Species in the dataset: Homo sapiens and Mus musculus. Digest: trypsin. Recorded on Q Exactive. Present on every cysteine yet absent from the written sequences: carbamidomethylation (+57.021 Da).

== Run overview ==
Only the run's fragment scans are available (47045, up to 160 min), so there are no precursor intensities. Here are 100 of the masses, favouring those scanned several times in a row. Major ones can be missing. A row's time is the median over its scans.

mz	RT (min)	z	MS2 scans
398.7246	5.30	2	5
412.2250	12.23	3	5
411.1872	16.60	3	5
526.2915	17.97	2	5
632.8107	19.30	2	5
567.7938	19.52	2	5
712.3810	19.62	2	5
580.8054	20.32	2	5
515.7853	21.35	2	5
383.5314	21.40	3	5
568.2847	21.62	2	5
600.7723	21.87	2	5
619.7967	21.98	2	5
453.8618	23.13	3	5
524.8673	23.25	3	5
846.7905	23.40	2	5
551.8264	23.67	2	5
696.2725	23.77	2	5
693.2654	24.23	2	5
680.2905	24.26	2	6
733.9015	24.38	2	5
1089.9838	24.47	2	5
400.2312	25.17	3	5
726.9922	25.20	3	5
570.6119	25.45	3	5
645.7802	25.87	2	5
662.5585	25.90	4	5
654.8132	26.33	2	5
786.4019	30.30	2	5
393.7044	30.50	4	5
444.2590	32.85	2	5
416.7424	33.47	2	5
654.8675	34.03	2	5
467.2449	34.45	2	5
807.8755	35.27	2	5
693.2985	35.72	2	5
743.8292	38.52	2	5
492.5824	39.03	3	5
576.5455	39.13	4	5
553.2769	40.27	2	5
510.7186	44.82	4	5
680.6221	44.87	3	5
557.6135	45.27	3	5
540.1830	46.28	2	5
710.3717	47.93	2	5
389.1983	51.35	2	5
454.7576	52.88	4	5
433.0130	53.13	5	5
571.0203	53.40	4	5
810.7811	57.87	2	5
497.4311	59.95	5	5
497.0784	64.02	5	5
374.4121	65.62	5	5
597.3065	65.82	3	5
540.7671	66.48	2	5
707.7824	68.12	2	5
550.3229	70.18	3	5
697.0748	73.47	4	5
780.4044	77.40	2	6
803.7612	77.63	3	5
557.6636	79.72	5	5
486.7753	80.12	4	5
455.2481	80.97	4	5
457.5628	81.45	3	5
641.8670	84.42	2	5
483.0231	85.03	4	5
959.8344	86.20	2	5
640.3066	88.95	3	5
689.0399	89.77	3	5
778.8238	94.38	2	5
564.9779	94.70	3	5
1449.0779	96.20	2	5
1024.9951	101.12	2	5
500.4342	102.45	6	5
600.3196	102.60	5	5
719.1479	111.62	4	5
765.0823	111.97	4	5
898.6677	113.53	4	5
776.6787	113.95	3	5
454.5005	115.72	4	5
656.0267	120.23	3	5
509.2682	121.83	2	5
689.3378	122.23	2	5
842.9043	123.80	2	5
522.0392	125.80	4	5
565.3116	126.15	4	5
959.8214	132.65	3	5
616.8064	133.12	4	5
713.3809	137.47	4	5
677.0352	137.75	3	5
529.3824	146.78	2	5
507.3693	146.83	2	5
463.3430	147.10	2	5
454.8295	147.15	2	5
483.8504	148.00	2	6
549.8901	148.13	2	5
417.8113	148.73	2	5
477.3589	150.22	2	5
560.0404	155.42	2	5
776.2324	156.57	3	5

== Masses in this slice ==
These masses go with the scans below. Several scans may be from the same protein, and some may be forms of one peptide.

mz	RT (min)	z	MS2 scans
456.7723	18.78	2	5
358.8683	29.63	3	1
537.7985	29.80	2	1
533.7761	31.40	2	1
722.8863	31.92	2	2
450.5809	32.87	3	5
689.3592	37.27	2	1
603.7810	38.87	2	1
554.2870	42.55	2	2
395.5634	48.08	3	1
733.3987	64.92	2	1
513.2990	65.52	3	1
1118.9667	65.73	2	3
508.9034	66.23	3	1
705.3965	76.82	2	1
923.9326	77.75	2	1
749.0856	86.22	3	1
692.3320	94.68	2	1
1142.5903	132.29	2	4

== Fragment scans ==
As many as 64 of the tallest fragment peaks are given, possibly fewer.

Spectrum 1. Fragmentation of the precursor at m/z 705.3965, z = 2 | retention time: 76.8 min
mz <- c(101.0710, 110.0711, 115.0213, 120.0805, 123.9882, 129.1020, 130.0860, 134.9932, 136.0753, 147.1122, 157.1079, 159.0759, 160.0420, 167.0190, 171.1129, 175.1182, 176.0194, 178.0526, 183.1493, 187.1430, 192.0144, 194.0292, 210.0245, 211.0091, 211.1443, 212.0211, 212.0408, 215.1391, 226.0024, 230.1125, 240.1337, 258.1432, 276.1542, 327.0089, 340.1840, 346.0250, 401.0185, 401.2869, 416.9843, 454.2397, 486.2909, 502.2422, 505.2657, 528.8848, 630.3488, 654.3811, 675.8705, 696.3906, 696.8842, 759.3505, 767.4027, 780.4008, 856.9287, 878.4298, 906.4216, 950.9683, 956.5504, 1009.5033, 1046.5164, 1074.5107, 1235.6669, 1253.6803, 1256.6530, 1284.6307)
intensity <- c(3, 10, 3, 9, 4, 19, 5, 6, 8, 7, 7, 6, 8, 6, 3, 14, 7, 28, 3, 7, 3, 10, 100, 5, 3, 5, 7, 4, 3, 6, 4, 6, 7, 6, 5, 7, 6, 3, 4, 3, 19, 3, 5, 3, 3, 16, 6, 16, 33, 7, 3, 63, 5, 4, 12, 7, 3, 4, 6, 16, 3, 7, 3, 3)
Fragment ions: 175.12 = y1, 401.29 = y3, 956.55 = y8, 1253.68 = y11, 454.24 = b4, 1009.50 = b9, 1235.67 = b11, 157.11 = y1-H2O, 696.39 = parent-H2O²⁺, 696.88 = parent-NH3²⁺, 101.07 = immonium Q
Peptide call: RPAELGQQELLR, 45%

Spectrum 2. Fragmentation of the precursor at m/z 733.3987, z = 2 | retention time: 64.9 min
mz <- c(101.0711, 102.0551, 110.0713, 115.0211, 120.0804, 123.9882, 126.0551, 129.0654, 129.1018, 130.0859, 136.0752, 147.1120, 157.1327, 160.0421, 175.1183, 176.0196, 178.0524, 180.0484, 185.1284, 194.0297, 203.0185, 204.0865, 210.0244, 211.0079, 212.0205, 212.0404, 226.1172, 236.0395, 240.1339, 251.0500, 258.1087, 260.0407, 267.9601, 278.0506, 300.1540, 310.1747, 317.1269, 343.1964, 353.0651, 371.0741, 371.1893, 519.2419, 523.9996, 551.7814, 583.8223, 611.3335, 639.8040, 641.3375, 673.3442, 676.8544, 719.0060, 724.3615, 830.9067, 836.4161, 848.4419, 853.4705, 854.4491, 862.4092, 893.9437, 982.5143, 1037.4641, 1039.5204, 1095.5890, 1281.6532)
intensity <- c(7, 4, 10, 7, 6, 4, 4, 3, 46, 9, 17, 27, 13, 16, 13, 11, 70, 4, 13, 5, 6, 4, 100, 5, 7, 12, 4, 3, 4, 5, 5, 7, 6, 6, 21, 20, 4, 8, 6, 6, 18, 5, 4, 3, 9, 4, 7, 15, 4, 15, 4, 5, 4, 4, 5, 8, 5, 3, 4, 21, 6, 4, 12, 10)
Fragment ions: 147.11 = y1, 310.17 = y2, 611.33 = y5, 853.47 = y7, 982.51 = y8, 1095.59 = y9, 583.82 = y10²⁺, 1281.65 = y11, 641.34 = y11²⁺, 676.85 = y12²⁺, 185.13 = b2, 300.15 = b3, 371.19 = b4, 129.10 = y1-H2O, 130.09 = y1-NH3, 1039.52 = b10-H2O, 157.13 = a2, 343.20 = a4, 258.11 = int(ADA), 102.06 = immonium E, 136.08 = immonium Y
Peptide call: IADAIENKTTVYK, 99%

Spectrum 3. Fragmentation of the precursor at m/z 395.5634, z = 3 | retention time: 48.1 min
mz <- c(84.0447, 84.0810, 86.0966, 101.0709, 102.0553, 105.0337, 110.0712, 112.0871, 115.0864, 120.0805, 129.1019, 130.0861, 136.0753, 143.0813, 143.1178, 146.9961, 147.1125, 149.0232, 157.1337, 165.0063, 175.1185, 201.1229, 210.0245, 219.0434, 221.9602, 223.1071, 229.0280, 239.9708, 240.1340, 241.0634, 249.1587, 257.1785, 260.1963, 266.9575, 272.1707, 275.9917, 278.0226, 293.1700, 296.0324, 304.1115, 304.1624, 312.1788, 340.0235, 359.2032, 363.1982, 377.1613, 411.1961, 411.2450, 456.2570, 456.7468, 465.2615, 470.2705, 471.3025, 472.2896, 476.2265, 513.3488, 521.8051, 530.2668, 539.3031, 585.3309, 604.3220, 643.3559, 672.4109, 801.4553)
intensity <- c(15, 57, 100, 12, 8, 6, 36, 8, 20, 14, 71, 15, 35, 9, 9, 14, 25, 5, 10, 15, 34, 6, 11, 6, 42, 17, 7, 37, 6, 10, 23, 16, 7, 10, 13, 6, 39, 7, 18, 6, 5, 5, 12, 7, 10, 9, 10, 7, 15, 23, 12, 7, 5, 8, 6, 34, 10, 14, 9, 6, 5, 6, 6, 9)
Fragment ions: 175.12 = y1, 672.41 = y5, 801.46 = y6, 465.26 = y7²⁺, 521.81 = y8²⁺, 143.08 = b2, 456.26 = y7-H2O²⁺, 456.75 = y7-NH3²⁺, 115.09 = a2, 84.04 = immonium E-H2O, 84.08 = immonium K-NH3, 86.10 = immonium L/I, 101.07 = immonium Q, 102.06 = immonium E, 112.09 = immonium R-NH3
Peptide call: AAIQELQQKR, 99%

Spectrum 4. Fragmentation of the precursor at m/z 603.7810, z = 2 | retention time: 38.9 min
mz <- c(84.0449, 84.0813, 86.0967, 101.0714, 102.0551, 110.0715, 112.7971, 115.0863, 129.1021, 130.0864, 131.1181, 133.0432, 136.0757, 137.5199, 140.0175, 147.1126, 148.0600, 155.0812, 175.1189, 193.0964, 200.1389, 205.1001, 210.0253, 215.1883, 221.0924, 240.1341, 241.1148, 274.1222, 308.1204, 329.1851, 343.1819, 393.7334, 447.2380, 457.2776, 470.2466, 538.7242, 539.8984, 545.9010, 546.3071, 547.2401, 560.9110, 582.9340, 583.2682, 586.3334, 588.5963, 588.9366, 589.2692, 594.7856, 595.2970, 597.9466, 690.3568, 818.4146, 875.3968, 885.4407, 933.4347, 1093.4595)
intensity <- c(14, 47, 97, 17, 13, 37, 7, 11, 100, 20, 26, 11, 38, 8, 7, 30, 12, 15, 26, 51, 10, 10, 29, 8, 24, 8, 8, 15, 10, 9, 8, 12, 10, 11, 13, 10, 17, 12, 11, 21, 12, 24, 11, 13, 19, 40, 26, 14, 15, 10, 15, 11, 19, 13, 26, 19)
Fragment ions: 147.11 = y1, 447.24 = y3, 546.31 = y4, 690.36 = y6, 818.41 = y7, 933.43 = y8, 547.24 = y9²⁺, 274.12 = b2, 129.10 = y1-H2O, 130.09 = y1-NH3, 538.72 = y9-NH3²⁺, 84.04 = immonium Q-NH3, 84.08 = immonium K-NH3, 86.10 = immonium L/I, 101.07 = immonium Q, 110.07 = immonium H, 133.04 = immonium C(cam), 136.08 = immonium Y
Peptide call: ICDQSGVHYK, 99%

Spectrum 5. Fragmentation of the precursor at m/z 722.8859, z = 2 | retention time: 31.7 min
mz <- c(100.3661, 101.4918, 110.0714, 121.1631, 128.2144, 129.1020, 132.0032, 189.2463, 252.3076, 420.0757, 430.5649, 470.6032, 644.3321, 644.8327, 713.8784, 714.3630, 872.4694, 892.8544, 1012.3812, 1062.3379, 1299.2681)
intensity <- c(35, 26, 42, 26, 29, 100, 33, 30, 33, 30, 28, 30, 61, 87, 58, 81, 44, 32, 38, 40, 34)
Fragment ions: -
Peptide call: no reliable match

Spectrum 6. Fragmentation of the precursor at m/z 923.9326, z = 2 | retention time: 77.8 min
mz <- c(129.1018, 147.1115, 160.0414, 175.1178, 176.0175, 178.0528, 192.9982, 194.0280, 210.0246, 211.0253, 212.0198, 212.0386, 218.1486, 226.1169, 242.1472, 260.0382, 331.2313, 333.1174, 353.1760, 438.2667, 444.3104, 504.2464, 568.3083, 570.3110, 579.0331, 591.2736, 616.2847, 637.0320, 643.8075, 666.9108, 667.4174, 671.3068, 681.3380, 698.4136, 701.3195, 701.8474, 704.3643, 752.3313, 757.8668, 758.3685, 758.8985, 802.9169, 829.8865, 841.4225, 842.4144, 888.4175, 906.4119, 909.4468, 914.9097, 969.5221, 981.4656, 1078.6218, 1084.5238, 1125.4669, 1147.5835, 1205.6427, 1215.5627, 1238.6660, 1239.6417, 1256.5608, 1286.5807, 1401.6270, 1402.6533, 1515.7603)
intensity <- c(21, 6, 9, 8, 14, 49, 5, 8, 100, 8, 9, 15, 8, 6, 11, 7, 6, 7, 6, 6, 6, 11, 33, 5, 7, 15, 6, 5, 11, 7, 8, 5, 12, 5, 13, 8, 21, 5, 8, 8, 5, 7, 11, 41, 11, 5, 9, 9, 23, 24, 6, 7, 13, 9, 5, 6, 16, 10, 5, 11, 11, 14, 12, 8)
Fragment ions: 175.12 = y1, 504.25 = y4, 591.27 = y5, 704.36 = y6, 841.42 = y7, 969.52 = y8, 1084.52 = y9, 1215.56 = y10, 643.81 = y11²⁺, 1401.63 = y12, 701.32 = y12²⁺, 757.87 = y13²⁺, 829.89 = y15²⁺, 333.12 = b4, 1256.56 = b12, 1125.47 = b11-H2O, 914.91 = parent-H2O²⁺, 758.37 = y13²⁺ M+1
Peptide call: GMGSLDAMDKHLSSQNR, 99%

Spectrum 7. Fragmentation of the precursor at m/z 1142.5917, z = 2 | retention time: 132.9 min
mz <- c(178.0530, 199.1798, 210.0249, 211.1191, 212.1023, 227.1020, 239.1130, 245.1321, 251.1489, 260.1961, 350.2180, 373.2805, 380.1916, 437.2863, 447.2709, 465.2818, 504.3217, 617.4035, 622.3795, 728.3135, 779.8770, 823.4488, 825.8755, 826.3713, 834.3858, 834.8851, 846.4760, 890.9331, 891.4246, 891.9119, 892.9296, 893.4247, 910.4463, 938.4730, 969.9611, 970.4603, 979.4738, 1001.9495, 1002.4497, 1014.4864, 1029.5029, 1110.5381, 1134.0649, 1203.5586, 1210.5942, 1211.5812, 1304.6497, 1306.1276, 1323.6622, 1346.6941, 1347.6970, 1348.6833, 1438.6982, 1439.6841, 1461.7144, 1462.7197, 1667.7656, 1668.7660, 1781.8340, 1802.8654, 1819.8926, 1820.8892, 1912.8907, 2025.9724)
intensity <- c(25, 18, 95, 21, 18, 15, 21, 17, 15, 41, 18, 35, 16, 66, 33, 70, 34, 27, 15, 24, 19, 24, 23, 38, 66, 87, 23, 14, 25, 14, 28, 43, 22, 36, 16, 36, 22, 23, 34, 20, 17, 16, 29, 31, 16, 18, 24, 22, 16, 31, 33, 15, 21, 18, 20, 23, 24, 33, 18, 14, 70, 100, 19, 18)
Fragment ions: -
Peptide call: unknown

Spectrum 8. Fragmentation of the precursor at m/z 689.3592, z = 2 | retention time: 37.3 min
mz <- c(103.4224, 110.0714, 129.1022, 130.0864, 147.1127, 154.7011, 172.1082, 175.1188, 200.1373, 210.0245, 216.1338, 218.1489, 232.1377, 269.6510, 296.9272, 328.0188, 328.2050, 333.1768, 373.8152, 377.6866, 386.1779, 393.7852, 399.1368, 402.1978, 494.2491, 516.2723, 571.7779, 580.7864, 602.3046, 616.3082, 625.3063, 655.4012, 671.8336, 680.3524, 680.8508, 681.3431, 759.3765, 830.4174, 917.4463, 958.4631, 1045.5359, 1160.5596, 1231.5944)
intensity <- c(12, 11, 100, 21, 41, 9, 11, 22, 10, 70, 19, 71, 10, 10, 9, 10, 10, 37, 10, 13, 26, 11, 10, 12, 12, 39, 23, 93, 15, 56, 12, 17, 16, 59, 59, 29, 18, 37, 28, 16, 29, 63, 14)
Fragment ions: 147.11 = y1, 218.15 = y2, 333.18 = y3, 386.18 = b3, 759.38 = b6, 830.42 = b7, 917.45 = b8, 1045.54 = b9, 1160.56 = b10, 580.79 = b10²⁺, 1231.59 = b11, 616.31 = b11²⁺, 129.10 = y1-H2O, 130.09 = y1-NH3, 200.14 = y2-H2O, 602.30 = y6-NH3, 571.78 = b10-H2O²⁺, 680.35 = parent-H2O²⁺, 680.85 = parent-NH3²⁺, 216.13 = int(SK), 402.20 = int(ASKD)
Peptide call: NRDYPLASKDAK, 98%

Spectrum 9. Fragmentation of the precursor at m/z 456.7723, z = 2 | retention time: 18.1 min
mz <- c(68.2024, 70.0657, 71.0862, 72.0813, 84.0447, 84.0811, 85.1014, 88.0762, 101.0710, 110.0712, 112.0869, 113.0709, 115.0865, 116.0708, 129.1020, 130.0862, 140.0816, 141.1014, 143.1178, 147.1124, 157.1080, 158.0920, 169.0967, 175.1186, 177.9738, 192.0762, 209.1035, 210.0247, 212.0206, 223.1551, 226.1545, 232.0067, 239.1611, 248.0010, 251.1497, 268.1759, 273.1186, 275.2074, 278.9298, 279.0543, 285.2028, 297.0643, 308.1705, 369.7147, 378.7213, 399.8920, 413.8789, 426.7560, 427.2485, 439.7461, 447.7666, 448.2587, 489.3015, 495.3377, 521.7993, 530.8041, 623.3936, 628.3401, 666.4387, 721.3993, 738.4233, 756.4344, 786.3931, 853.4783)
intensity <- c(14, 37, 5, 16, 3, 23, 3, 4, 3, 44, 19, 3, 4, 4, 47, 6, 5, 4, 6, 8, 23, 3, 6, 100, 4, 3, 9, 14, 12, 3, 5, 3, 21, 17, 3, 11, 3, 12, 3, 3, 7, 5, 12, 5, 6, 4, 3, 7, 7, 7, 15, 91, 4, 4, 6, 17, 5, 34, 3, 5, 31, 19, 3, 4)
Fragment ions: 175.12 = y1, 628.34 = y5, 756.43 = y6, 378.72 = y6²⁺, 285.20 = b2, 623.39 = b5, 738.42 = b6, 369.71 = b6²⁺, 157.11 = y1-H2O, 158.09 = y1-NH3, 273.12 = y2-NH3, 268.18 = b2-NH3, 721.40 = b6-NH3, 447.77 = parent-H2O²⁺, 448.26 = parent-NH3²⁺, 226.15 = int(KP), 70.07 = immonium P, 84.04 = immonium Q-NH3, 84.08 = immonium K-NH3, 101.07 = immonium Q, 112.09 = immonium R-NH3
Peptide call: RKPQLDR, 85%

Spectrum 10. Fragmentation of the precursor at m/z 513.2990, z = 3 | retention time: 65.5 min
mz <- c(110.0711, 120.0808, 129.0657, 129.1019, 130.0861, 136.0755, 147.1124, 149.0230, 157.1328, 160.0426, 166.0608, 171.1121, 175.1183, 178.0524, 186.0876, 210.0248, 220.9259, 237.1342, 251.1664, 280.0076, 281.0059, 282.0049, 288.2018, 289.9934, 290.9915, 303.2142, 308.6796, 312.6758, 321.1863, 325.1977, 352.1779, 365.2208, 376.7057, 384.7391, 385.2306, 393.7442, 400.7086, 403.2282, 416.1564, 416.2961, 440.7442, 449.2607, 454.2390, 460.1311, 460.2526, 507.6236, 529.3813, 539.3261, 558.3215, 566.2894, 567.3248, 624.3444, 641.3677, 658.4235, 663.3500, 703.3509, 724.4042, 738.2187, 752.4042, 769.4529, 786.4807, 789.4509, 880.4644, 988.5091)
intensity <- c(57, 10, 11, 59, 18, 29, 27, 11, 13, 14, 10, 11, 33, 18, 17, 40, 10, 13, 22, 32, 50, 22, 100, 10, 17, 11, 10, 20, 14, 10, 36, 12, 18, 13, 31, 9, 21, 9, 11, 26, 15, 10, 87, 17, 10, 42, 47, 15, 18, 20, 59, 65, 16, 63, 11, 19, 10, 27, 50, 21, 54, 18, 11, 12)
Fragment ions: 147.11 = y1, 303.21 = y2, 416.30 = y3, 529.38 = y4, 658.42 = y5, 786.48 = y6, 393.74 = y6²⁺, 325.20 = b3, 454.24 = b4, 567.32 = b5, 624.34 = b6, 312.68 = b6²⁺, 752.40 = b7, 376.71 = b7²⁺, 880.46 = b8, 129.10 = y1-H2O, 130.09 = y1-NH3, 769.45 = y6-NH3, 384.74 = y6-H2O²⁺, 385.23 = y6-NH3²⁺, 449.26 = y7-NH3²⁺, 237.13 = b2-NH3, 539.33 = a5, 724.40 = a7, 507.62 = parent-NH3³⁺, 171.11 = int(LG), 186.09 = int(GQ)
Peptide call: RPAELGQQELLRK, 99%

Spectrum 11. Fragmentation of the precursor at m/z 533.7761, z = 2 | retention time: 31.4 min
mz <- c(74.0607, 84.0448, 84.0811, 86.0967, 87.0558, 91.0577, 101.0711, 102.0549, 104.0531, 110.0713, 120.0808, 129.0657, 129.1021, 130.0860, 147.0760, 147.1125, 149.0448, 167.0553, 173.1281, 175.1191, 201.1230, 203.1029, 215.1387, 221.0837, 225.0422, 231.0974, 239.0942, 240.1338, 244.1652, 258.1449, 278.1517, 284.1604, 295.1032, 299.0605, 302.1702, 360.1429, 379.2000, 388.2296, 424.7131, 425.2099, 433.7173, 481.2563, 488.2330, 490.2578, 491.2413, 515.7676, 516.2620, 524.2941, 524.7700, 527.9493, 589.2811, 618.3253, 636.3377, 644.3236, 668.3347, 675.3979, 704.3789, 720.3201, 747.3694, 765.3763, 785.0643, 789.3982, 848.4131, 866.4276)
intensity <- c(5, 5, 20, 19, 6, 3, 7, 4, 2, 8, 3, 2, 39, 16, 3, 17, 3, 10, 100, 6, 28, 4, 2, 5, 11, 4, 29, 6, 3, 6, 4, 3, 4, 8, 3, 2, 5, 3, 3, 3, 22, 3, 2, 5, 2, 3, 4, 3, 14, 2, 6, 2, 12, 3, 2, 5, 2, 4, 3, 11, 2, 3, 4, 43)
Fragment ions: 147.11 = y1, 278.15 = y2, 379.20 = y3, 636.34 = y5, 765.38 = y6, 866.43 = y7, 433.72 = y7²⁺, 490.26 = y8²⁺, 201.12 = b2, 302.17 = b3, 789.40 = b7, 129.10 = y1-H2O, 130.09 = y1-NH3, 618.33 = y5-H2O, 747.37 = y6-H2O, 848.41 = y7-H2O, 424.71 = y7-H2O²⁺, 481.26 = y8-H2O²⁺, 284.16 = b3-H2O, 173.13 = a2, 524.77 = parent-H2O²⁺, 203.10 = int(TE-CO), 215.14 = int(LT), 231.10 = int(TE), 240.13 = int(EK-H2O), 258.14 = int(EK), 488.23 = int(TEEK), 74.06 = immonium T, 84.04 = immonium E-H2O, 84.08 = immonium K-NH3, 86.10 = immonium L/I, 102.05 = immonium E, 104.05 = immonium M
Peptide call: SLTEEKTMK, 99%

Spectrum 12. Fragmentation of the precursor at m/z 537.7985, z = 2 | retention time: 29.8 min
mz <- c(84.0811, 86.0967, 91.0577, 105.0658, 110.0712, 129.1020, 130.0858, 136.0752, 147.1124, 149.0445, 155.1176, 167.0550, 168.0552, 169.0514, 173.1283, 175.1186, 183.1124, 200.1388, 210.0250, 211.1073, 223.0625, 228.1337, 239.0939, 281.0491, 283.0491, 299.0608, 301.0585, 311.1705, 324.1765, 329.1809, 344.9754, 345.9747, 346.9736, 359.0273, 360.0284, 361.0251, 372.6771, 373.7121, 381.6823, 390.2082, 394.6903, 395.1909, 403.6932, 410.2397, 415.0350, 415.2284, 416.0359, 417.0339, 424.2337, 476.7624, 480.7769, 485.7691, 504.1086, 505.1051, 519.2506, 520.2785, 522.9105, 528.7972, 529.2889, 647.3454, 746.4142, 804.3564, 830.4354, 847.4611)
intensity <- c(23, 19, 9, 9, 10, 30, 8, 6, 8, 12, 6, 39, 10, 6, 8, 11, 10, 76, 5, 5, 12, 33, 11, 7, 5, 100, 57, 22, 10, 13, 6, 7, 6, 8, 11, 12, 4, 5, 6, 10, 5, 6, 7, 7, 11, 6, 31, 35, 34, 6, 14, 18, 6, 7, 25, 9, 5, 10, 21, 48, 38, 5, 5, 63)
Fragment ions: 175.12 = y1, 390.21 = y3, 519.25 = y4, 647.35 = y5, 324.18 = y5²⁺, 746.41 = y6, 373.71 = y6²⁺, 847.46 = y7, 424.23 = y7²⁺, 480.78 = y8²⁺, 228.13 = b2, 329.18 = b3, 830.44 = y7-NH3, 415.23 = y7-H2O²⁺, 211.11 = b2-NH3, 311.17 = b3-H2O, 410.24 = b4-H2O, 200.14 = a2, 528.80 = parent-H2O²⁺, 529.29 = parent-NH3²⁺, 84.08 = immonium K-NH3, 86.10 = immonium L/I
Peptide call: NLTVKETNR, 99%

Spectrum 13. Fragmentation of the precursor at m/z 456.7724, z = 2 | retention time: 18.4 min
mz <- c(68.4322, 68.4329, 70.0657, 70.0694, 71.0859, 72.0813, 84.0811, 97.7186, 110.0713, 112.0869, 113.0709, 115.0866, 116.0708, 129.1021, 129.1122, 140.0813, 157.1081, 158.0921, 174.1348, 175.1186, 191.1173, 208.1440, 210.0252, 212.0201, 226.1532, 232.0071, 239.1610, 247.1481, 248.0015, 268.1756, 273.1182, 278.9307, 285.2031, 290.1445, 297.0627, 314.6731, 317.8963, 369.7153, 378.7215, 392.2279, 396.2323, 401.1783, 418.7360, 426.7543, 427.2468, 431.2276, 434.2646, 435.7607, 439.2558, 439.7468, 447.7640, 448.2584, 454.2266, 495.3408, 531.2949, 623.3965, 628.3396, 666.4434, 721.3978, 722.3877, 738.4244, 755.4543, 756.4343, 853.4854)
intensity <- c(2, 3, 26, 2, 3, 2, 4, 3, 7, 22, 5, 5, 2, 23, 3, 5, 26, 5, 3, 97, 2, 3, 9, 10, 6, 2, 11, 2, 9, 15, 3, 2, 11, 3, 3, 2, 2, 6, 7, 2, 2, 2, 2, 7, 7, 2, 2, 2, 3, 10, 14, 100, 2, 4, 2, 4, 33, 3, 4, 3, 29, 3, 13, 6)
The same precursor as scan 9 and at about the same time. Recurring here: scan 9's b2, b5, b6, b6²⁺, y1, y5, y6 and y6²⁺.
Fragment ions: 175.12 = y1, 290.14 = y2, 628.34 = y5, 314.67 = y5²⁺, 756.43 = y6, 378.72 = y6²⁺, 285.20 = b2, 623.40 = b5, 738.42 = b6, 369.72 = b6²⁺, 157.11 = y1-H2O, 158.09 = y1-NH3, 273.12 = y2-NH3, 268.18 = b2-NH3, 247.15 = b4-NH3²⁺, 721.40 = b6-NH3, 129.11 = a1, 447.76 = parent-H2O²⁺, 448.26 = parent-NH3²⁺, 226.15 = int(KP), 454.23 = int(PQLD), 70.07 = immonium P, 84.08 = immonium K-NH3, 112.09 = immonium R-NH3
Peptide call: RKPQLDR, 95%

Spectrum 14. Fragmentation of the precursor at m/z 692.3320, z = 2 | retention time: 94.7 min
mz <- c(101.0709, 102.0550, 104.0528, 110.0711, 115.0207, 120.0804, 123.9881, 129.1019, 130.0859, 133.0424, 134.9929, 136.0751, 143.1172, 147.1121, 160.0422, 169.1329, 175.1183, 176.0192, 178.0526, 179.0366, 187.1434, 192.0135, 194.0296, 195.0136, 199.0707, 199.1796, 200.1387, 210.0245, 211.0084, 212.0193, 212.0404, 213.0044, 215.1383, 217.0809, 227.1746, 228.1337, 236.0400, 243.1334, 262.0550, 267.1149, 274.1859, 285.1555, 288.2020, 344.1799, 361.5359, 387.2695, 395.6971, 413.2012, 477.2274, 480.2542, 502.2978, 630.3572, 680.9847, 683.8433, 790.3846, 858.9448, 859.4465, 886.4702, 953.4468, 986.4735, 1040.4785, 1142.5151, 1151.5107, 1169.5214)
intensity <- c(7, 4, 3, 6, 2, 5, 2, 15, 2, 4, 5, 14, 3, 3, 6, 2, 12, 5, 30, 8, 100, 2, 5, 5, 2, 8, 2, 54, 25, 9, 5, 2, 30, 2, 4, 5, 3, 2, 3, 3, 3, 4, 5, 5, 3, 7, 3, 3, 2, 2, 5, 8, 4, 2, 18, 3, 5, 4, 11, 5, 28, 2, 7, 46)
Fragment ions: 175.12 = y1, 288.20 = y2, 387.27 = y3, 502.30 = y4, 630.36 = y5, 790.38 = y6, 395.70 = y6²⁺, 953.45 = y7, 477.23 = y7²⁺, 1040.48 = y8, 1169.52 = y9, 215.14 = b2, 344.18 = b3, 1151.51 = y9-H2O, 413.20 = b4-H2O, 187.14 = a2, 199.07 = int(ES-H2O), 217.08 = int(ES), 243.13 = int(IE), 101.07 = immonium Q, 102.06 = immonium E, 133.04 = immonium C(cam), 136.08 = immonium Y
Peptide call: TIESYCQDVLR, 99%

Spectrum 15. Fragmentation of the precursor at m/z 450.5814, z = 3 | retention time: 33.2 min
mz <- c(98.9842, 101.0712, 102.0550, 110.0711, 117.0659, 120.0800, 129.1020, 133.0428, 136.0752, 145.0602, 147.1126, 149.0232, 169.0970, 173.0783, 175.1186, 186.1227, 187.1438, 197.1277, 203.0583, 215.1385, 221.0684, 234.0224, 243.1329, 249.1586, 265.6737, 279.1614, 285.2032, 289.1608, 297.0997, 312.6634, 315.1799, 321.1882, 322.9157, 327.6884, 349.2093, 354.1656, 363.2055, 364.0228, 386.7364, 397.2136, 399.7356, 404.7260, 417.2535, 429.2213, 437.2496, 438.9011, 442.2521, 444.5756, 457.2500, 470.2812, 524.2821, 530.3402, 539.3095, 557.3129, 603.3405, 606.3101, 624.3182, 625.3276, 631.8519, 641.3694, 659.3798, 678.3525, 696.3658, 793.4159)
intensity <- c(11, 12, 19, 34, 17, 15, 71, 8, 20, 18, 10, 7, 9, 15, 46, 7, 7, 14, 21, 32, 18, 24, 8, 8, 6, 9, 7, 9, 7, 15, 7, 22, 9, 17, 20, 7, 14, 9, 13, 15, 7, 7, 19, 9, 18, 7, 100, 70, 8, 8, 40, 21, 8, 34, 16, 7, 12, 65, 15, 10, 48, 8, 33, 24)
Fragment ions: 175.12 = y1, 437.25 = y3, 524.28 = y4, 625.33 = y5, 696.37 = y6, 793.42 = y7, 397.21 = y7²⁺, 539.31 = y9²⁺, 603.34 = y10²⁺, 631.85 = y11²⁺, 145.06 = b2, 429.22 = b4, 557.31 = b5, 279.16 = b5²⁺, 327.69 = b6²⁺, 363.21 = b7²⁺, 457.25 = b9²⁺, 678.35 = y6-H2O, 404.73 = b8-H2O²⁺, 117.07 = a2, 444.58 = parent-H2O³⁺, 169.10 = int(PA), 285.20 = int(RK), 470.28 = int(GQRK), 101.07 = immonium Q, 136.08 = immonium Y
Peptide call: SGQRKPATSYVR, 99%

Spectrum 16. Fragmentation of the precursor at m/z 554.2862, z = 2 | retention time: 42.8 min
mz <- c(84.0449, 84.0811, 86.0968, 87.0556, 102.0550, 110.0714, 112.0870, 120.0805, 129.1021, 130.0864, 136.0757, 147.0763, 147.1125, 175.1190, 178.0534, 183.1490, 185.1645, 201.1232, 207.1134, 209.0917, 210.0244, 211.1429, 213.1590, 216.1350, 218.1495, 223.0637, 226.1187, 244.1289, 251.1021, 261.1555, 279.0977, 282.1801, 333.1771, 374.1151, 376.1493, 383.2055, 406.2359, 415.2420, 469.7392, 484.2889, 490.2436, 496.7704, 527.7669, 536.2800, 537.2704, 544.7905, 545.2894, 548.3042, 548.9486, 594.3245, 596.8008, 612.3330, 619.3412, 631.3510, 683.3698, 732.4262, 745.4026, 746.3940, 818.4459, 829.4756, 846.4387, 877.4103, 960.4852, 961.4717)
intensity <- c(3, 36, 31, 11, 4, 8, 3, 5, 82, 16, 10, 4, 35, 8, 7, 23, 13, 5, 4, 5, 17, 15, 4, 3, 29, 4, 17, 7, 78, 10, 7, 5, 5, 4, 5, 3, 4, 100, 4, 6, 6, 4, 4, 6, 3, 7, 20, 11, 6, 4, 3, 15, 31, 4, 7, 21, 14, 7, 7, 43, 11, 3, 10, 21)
Relative to scan 8, the neutral mass is about 270.15 Da lighter. The peaks in common include that scan's y1, y2 and y3.
Fragment ions: 147.11 = y1, 218.15 = y2, 333.18 = y3, 548.30 = y5, 619.34 = y6, 732.43 = y7, 829.48 = y8, 415.24 = y8²⁺, 496.77 = y9²⁺, 279.10 = b2, 376.15 = b3, 961.47 = b9, 129.10 = y1-H2O, 130.09 = y1-NH3, 201.12 = y2-NH3, 406.24 = y8-H2O²⁺, 251.10 = a2, 183.15 = int(PL-CO), 211.14 = int(PL), 216.14 = int(SK), 244.13 = int(KD), 282.18 = int(PLA), 612.33 = int(PLASKD), 84.08 = immonium K-NH3, 86.10 = immonium L/I, 136.08 = immonium Y
Peptide call: DYPLASKDAK, 99%

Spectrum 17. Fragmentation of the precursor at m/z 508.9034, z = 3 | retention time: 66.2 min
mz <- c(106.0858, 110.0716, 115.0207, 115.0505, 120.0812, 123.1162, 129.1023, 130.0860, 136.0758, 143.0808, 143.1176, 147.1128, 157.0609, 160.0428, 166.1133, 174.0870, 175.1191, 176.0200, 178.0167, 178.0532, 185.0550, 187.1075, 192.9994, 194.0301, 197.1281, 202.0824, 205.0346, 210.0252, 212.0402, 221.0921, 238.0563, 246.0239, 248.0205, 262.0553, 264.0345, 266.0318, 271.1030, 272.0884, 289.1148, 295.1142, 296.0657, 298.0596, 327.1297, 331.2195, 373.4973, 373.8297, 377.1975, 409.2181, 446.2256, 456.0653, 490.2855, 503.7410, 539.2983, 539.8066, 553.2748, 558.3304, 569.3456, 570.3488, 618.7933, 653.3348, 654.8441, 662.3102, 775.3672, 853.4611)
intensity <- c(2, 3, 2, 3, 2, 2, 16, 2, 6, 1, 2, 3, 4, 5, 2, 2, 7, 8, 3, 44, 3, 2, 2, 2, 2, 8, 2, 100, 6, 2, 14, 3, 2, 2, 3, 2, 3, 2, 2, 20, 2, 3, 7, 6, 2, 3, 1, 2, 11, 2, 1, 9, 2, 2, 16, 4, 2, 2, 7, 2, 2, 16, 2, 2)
Fragment ions: 175.12 = y1, 331.22 = y2, 166.11 = y2²⁺, 446.23 = y7²⁺, 503.74 = y8²⁺, 553.27 = y9²⁺, 618.79 = y10²⁺, 662.31 = y11²⁺, 202.08 = b2, 289.11 = b3, 185.06 = b2-NH3, 271.10 = b3-H2O, 272.09 = b3-NH3, 174.09 = a2
Peptide call: SNSMVDVCSVDRR, 99%

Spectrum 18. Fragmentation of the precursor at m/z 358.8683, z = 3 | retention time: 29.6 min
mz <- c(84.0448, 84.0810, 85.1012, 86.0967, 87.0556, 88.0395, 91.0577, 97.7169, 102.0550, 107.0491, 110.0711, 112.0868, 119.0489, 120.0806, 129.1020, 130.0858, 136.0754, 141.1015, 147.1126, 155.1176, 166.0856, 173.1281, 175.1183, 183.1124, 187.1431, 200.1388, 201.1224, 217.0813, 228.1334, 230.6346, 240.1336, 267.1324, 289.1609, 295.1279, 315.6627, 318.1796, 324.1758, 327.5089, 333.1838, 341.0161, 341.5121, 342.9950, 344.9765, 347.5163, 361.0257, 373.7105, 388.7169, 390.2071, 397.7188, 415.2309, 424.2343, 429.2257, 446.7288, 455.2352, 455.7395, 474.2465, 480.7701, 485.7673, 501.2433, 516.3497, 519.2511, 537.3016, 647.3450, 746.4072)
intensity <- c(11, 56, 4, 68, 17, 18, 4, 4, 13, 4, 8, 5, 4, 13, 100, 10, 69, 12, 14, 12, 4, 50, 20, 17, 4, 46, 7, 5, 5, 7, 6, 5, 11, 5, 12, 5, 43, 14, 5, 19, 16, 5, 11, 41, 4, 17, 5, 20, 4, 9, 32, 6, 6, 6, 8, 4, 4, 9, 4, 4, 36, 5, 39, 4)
Same neutral mass as scan 12, in a different charge state and at about the same time. Shared peaks include scan 12's y1, y3, y4, y5, y5²⁺, y6, y6²⁺ and y7²⁺.
Fragment ions: 175.12 = y1, 289.16 = y2, 390.21 = y3, 519.25 = y4, 647.35 = y5, 324.18 = y5²⁺, 746.41 = y6, 373.71 = y6²⁺, 424.23 = y7²⁺, 228.13 = b2, 501.24 = y4-H2O, 315.66 = y5-NH3²⁺, 415.23 = y7-H2O²⁺, 87.06 = a1, 200.14 = a2, 84.04 = immonium E-H2O, 84.08 = immonium K-NH3, 86.10 = immonium L/I, 102.06 = immonium E, 112.09 = immonium R-NH3
Peptide call: NLTVKETNR, 99%

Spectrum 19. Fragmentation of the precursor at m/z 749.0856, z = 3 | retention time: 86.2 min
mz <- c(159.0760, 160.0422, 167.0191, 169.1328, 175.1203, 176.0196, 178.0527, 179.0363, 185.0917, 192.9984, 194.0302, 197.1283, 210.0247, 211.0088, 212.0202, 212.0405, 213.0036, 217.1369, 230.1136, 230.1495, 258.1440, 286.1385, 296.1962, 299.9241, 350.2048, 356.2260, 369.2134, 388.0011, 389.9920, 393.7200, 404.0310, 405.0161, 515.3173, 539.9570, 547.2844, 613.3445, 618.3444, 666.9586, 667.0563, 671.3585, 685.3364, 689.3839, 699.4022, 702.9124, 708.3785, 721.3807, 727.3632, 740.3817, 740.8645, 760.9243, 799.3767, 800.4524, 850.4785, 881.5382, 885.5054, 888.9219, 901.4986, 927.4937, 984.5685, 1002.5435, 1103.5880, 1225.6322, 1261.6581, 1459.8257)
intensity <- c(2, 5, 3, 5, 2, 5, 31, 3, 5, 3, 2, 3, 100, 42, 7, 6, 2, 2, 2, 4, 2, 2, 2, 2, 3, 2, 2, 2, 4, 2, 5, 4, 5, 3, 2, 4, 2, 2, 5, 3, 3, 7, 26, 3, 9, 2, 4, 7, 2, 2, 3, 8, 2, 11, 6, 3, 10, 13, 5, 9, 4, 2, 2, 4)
Fragment ions: 515.32 = y5, 699.40 = y7, 350.20 = y7²⁺, 800.45 = y8, 901.50 = y9, 1002.54 = y10, 1103.59 = y11, 1261.66 = y13, 230.15 = b2, 618.34 = b6, 689.38 = b7, 393.72 = b8²⁺, 885.51 = b9, 984.57 = b10, 613.34 = b13-H2O²⁺, 258.14 = int(VGT), 286.14 = int(TPS), 296.20 = int(PVV), 369.21 = int(SLAP)
Peptide call: TKTSSLAPVVGTTTTTPSPSAIK, 90%

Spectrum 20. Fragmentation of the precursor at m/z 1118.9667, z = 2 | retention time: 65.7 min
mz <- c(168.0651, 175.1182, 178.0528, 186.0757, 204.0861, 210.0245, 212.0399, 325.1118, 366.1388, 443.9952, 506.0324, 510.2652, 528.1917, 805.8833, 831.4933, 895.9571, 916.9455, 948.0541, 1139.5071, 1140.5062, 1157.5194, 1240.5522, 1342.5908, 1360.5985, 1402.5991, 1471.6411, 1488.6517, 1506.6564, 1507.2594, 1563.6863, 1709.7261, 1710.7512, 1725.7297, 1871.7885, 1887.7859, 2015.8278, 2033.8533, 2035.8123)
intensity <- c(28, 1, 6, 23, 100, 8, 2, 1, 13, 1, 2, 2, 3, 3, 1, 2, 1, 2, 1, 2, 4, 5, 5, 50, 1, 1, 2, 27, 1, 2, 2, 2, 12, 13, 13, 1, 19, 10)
Fragment ions: -
Peptide call: none found

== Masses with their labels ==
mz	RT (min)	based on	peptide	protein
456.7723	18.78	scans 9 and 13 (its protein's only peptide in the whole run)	RKPQLDR	TSPY9 (rests on one peptide)
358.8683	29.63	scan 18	NLTVKETNR	PRCC
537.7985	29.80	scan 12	NLTVKETNR	PRCC
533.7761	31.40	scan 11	SLTEEKTMK	PRCC
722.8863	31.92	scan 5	not assigned	-
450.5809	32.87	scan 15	SGQRKPATSYVR	RPL28
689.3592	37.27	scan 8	NRDYPLASKDAK	IMPDH2
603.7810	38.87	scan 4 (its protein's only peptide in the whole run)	ICDQSGVHYK	MTO1 (rests on one peptide)
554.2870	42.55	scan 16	DYPLASKDAK	IMPDH2
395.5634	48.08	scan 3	AAIQELQQKR	CEP131
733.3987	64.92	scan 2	IADAIENKTTVYK	GNL3L
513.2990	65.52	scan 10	RPAELGQQELLRK	HS3ST1
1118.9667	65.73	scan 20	not assigned	-
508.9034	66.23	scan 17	SNSMVDVCSVDRR	GNL3L
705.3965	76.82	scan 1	RPAELGQQELLR (only a guess)	HS3ST1, if the peptide is right
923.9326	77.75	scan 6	GMGSLDAMDKHLSSQNR	IMPDH2
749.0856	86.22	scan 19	TKTSSLAPVVGTTTTTPSPSAIK	PRCC
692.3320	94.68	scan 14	TIESYCQDVLR	GNL3L
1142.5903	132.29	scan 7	not assigned	-

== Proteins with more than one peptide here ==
- Scans 2, 14 and 17: 3 peptides of Guanine nucleotide-binding protein-like 3-like protein (GNL3L, Q9NVN8). These scans cover residues 84-94, 470-482 and 511-523 of its 582 residues.
- Scans 6, 8 and 16: 3 peptides of Inosine-5'-monophosphate dehydrogenase 2 (IMPDH2, P12268). These scans cover residues 230-241 and 413-429 of its 514 residues.
- Scans 11, 12, 18 and 19: 3 peptides of Proline-rich protein PRCC (PRCC, Q92733). These scans cover residues 189-197, 224-246 and 429-437 of its 491 residues.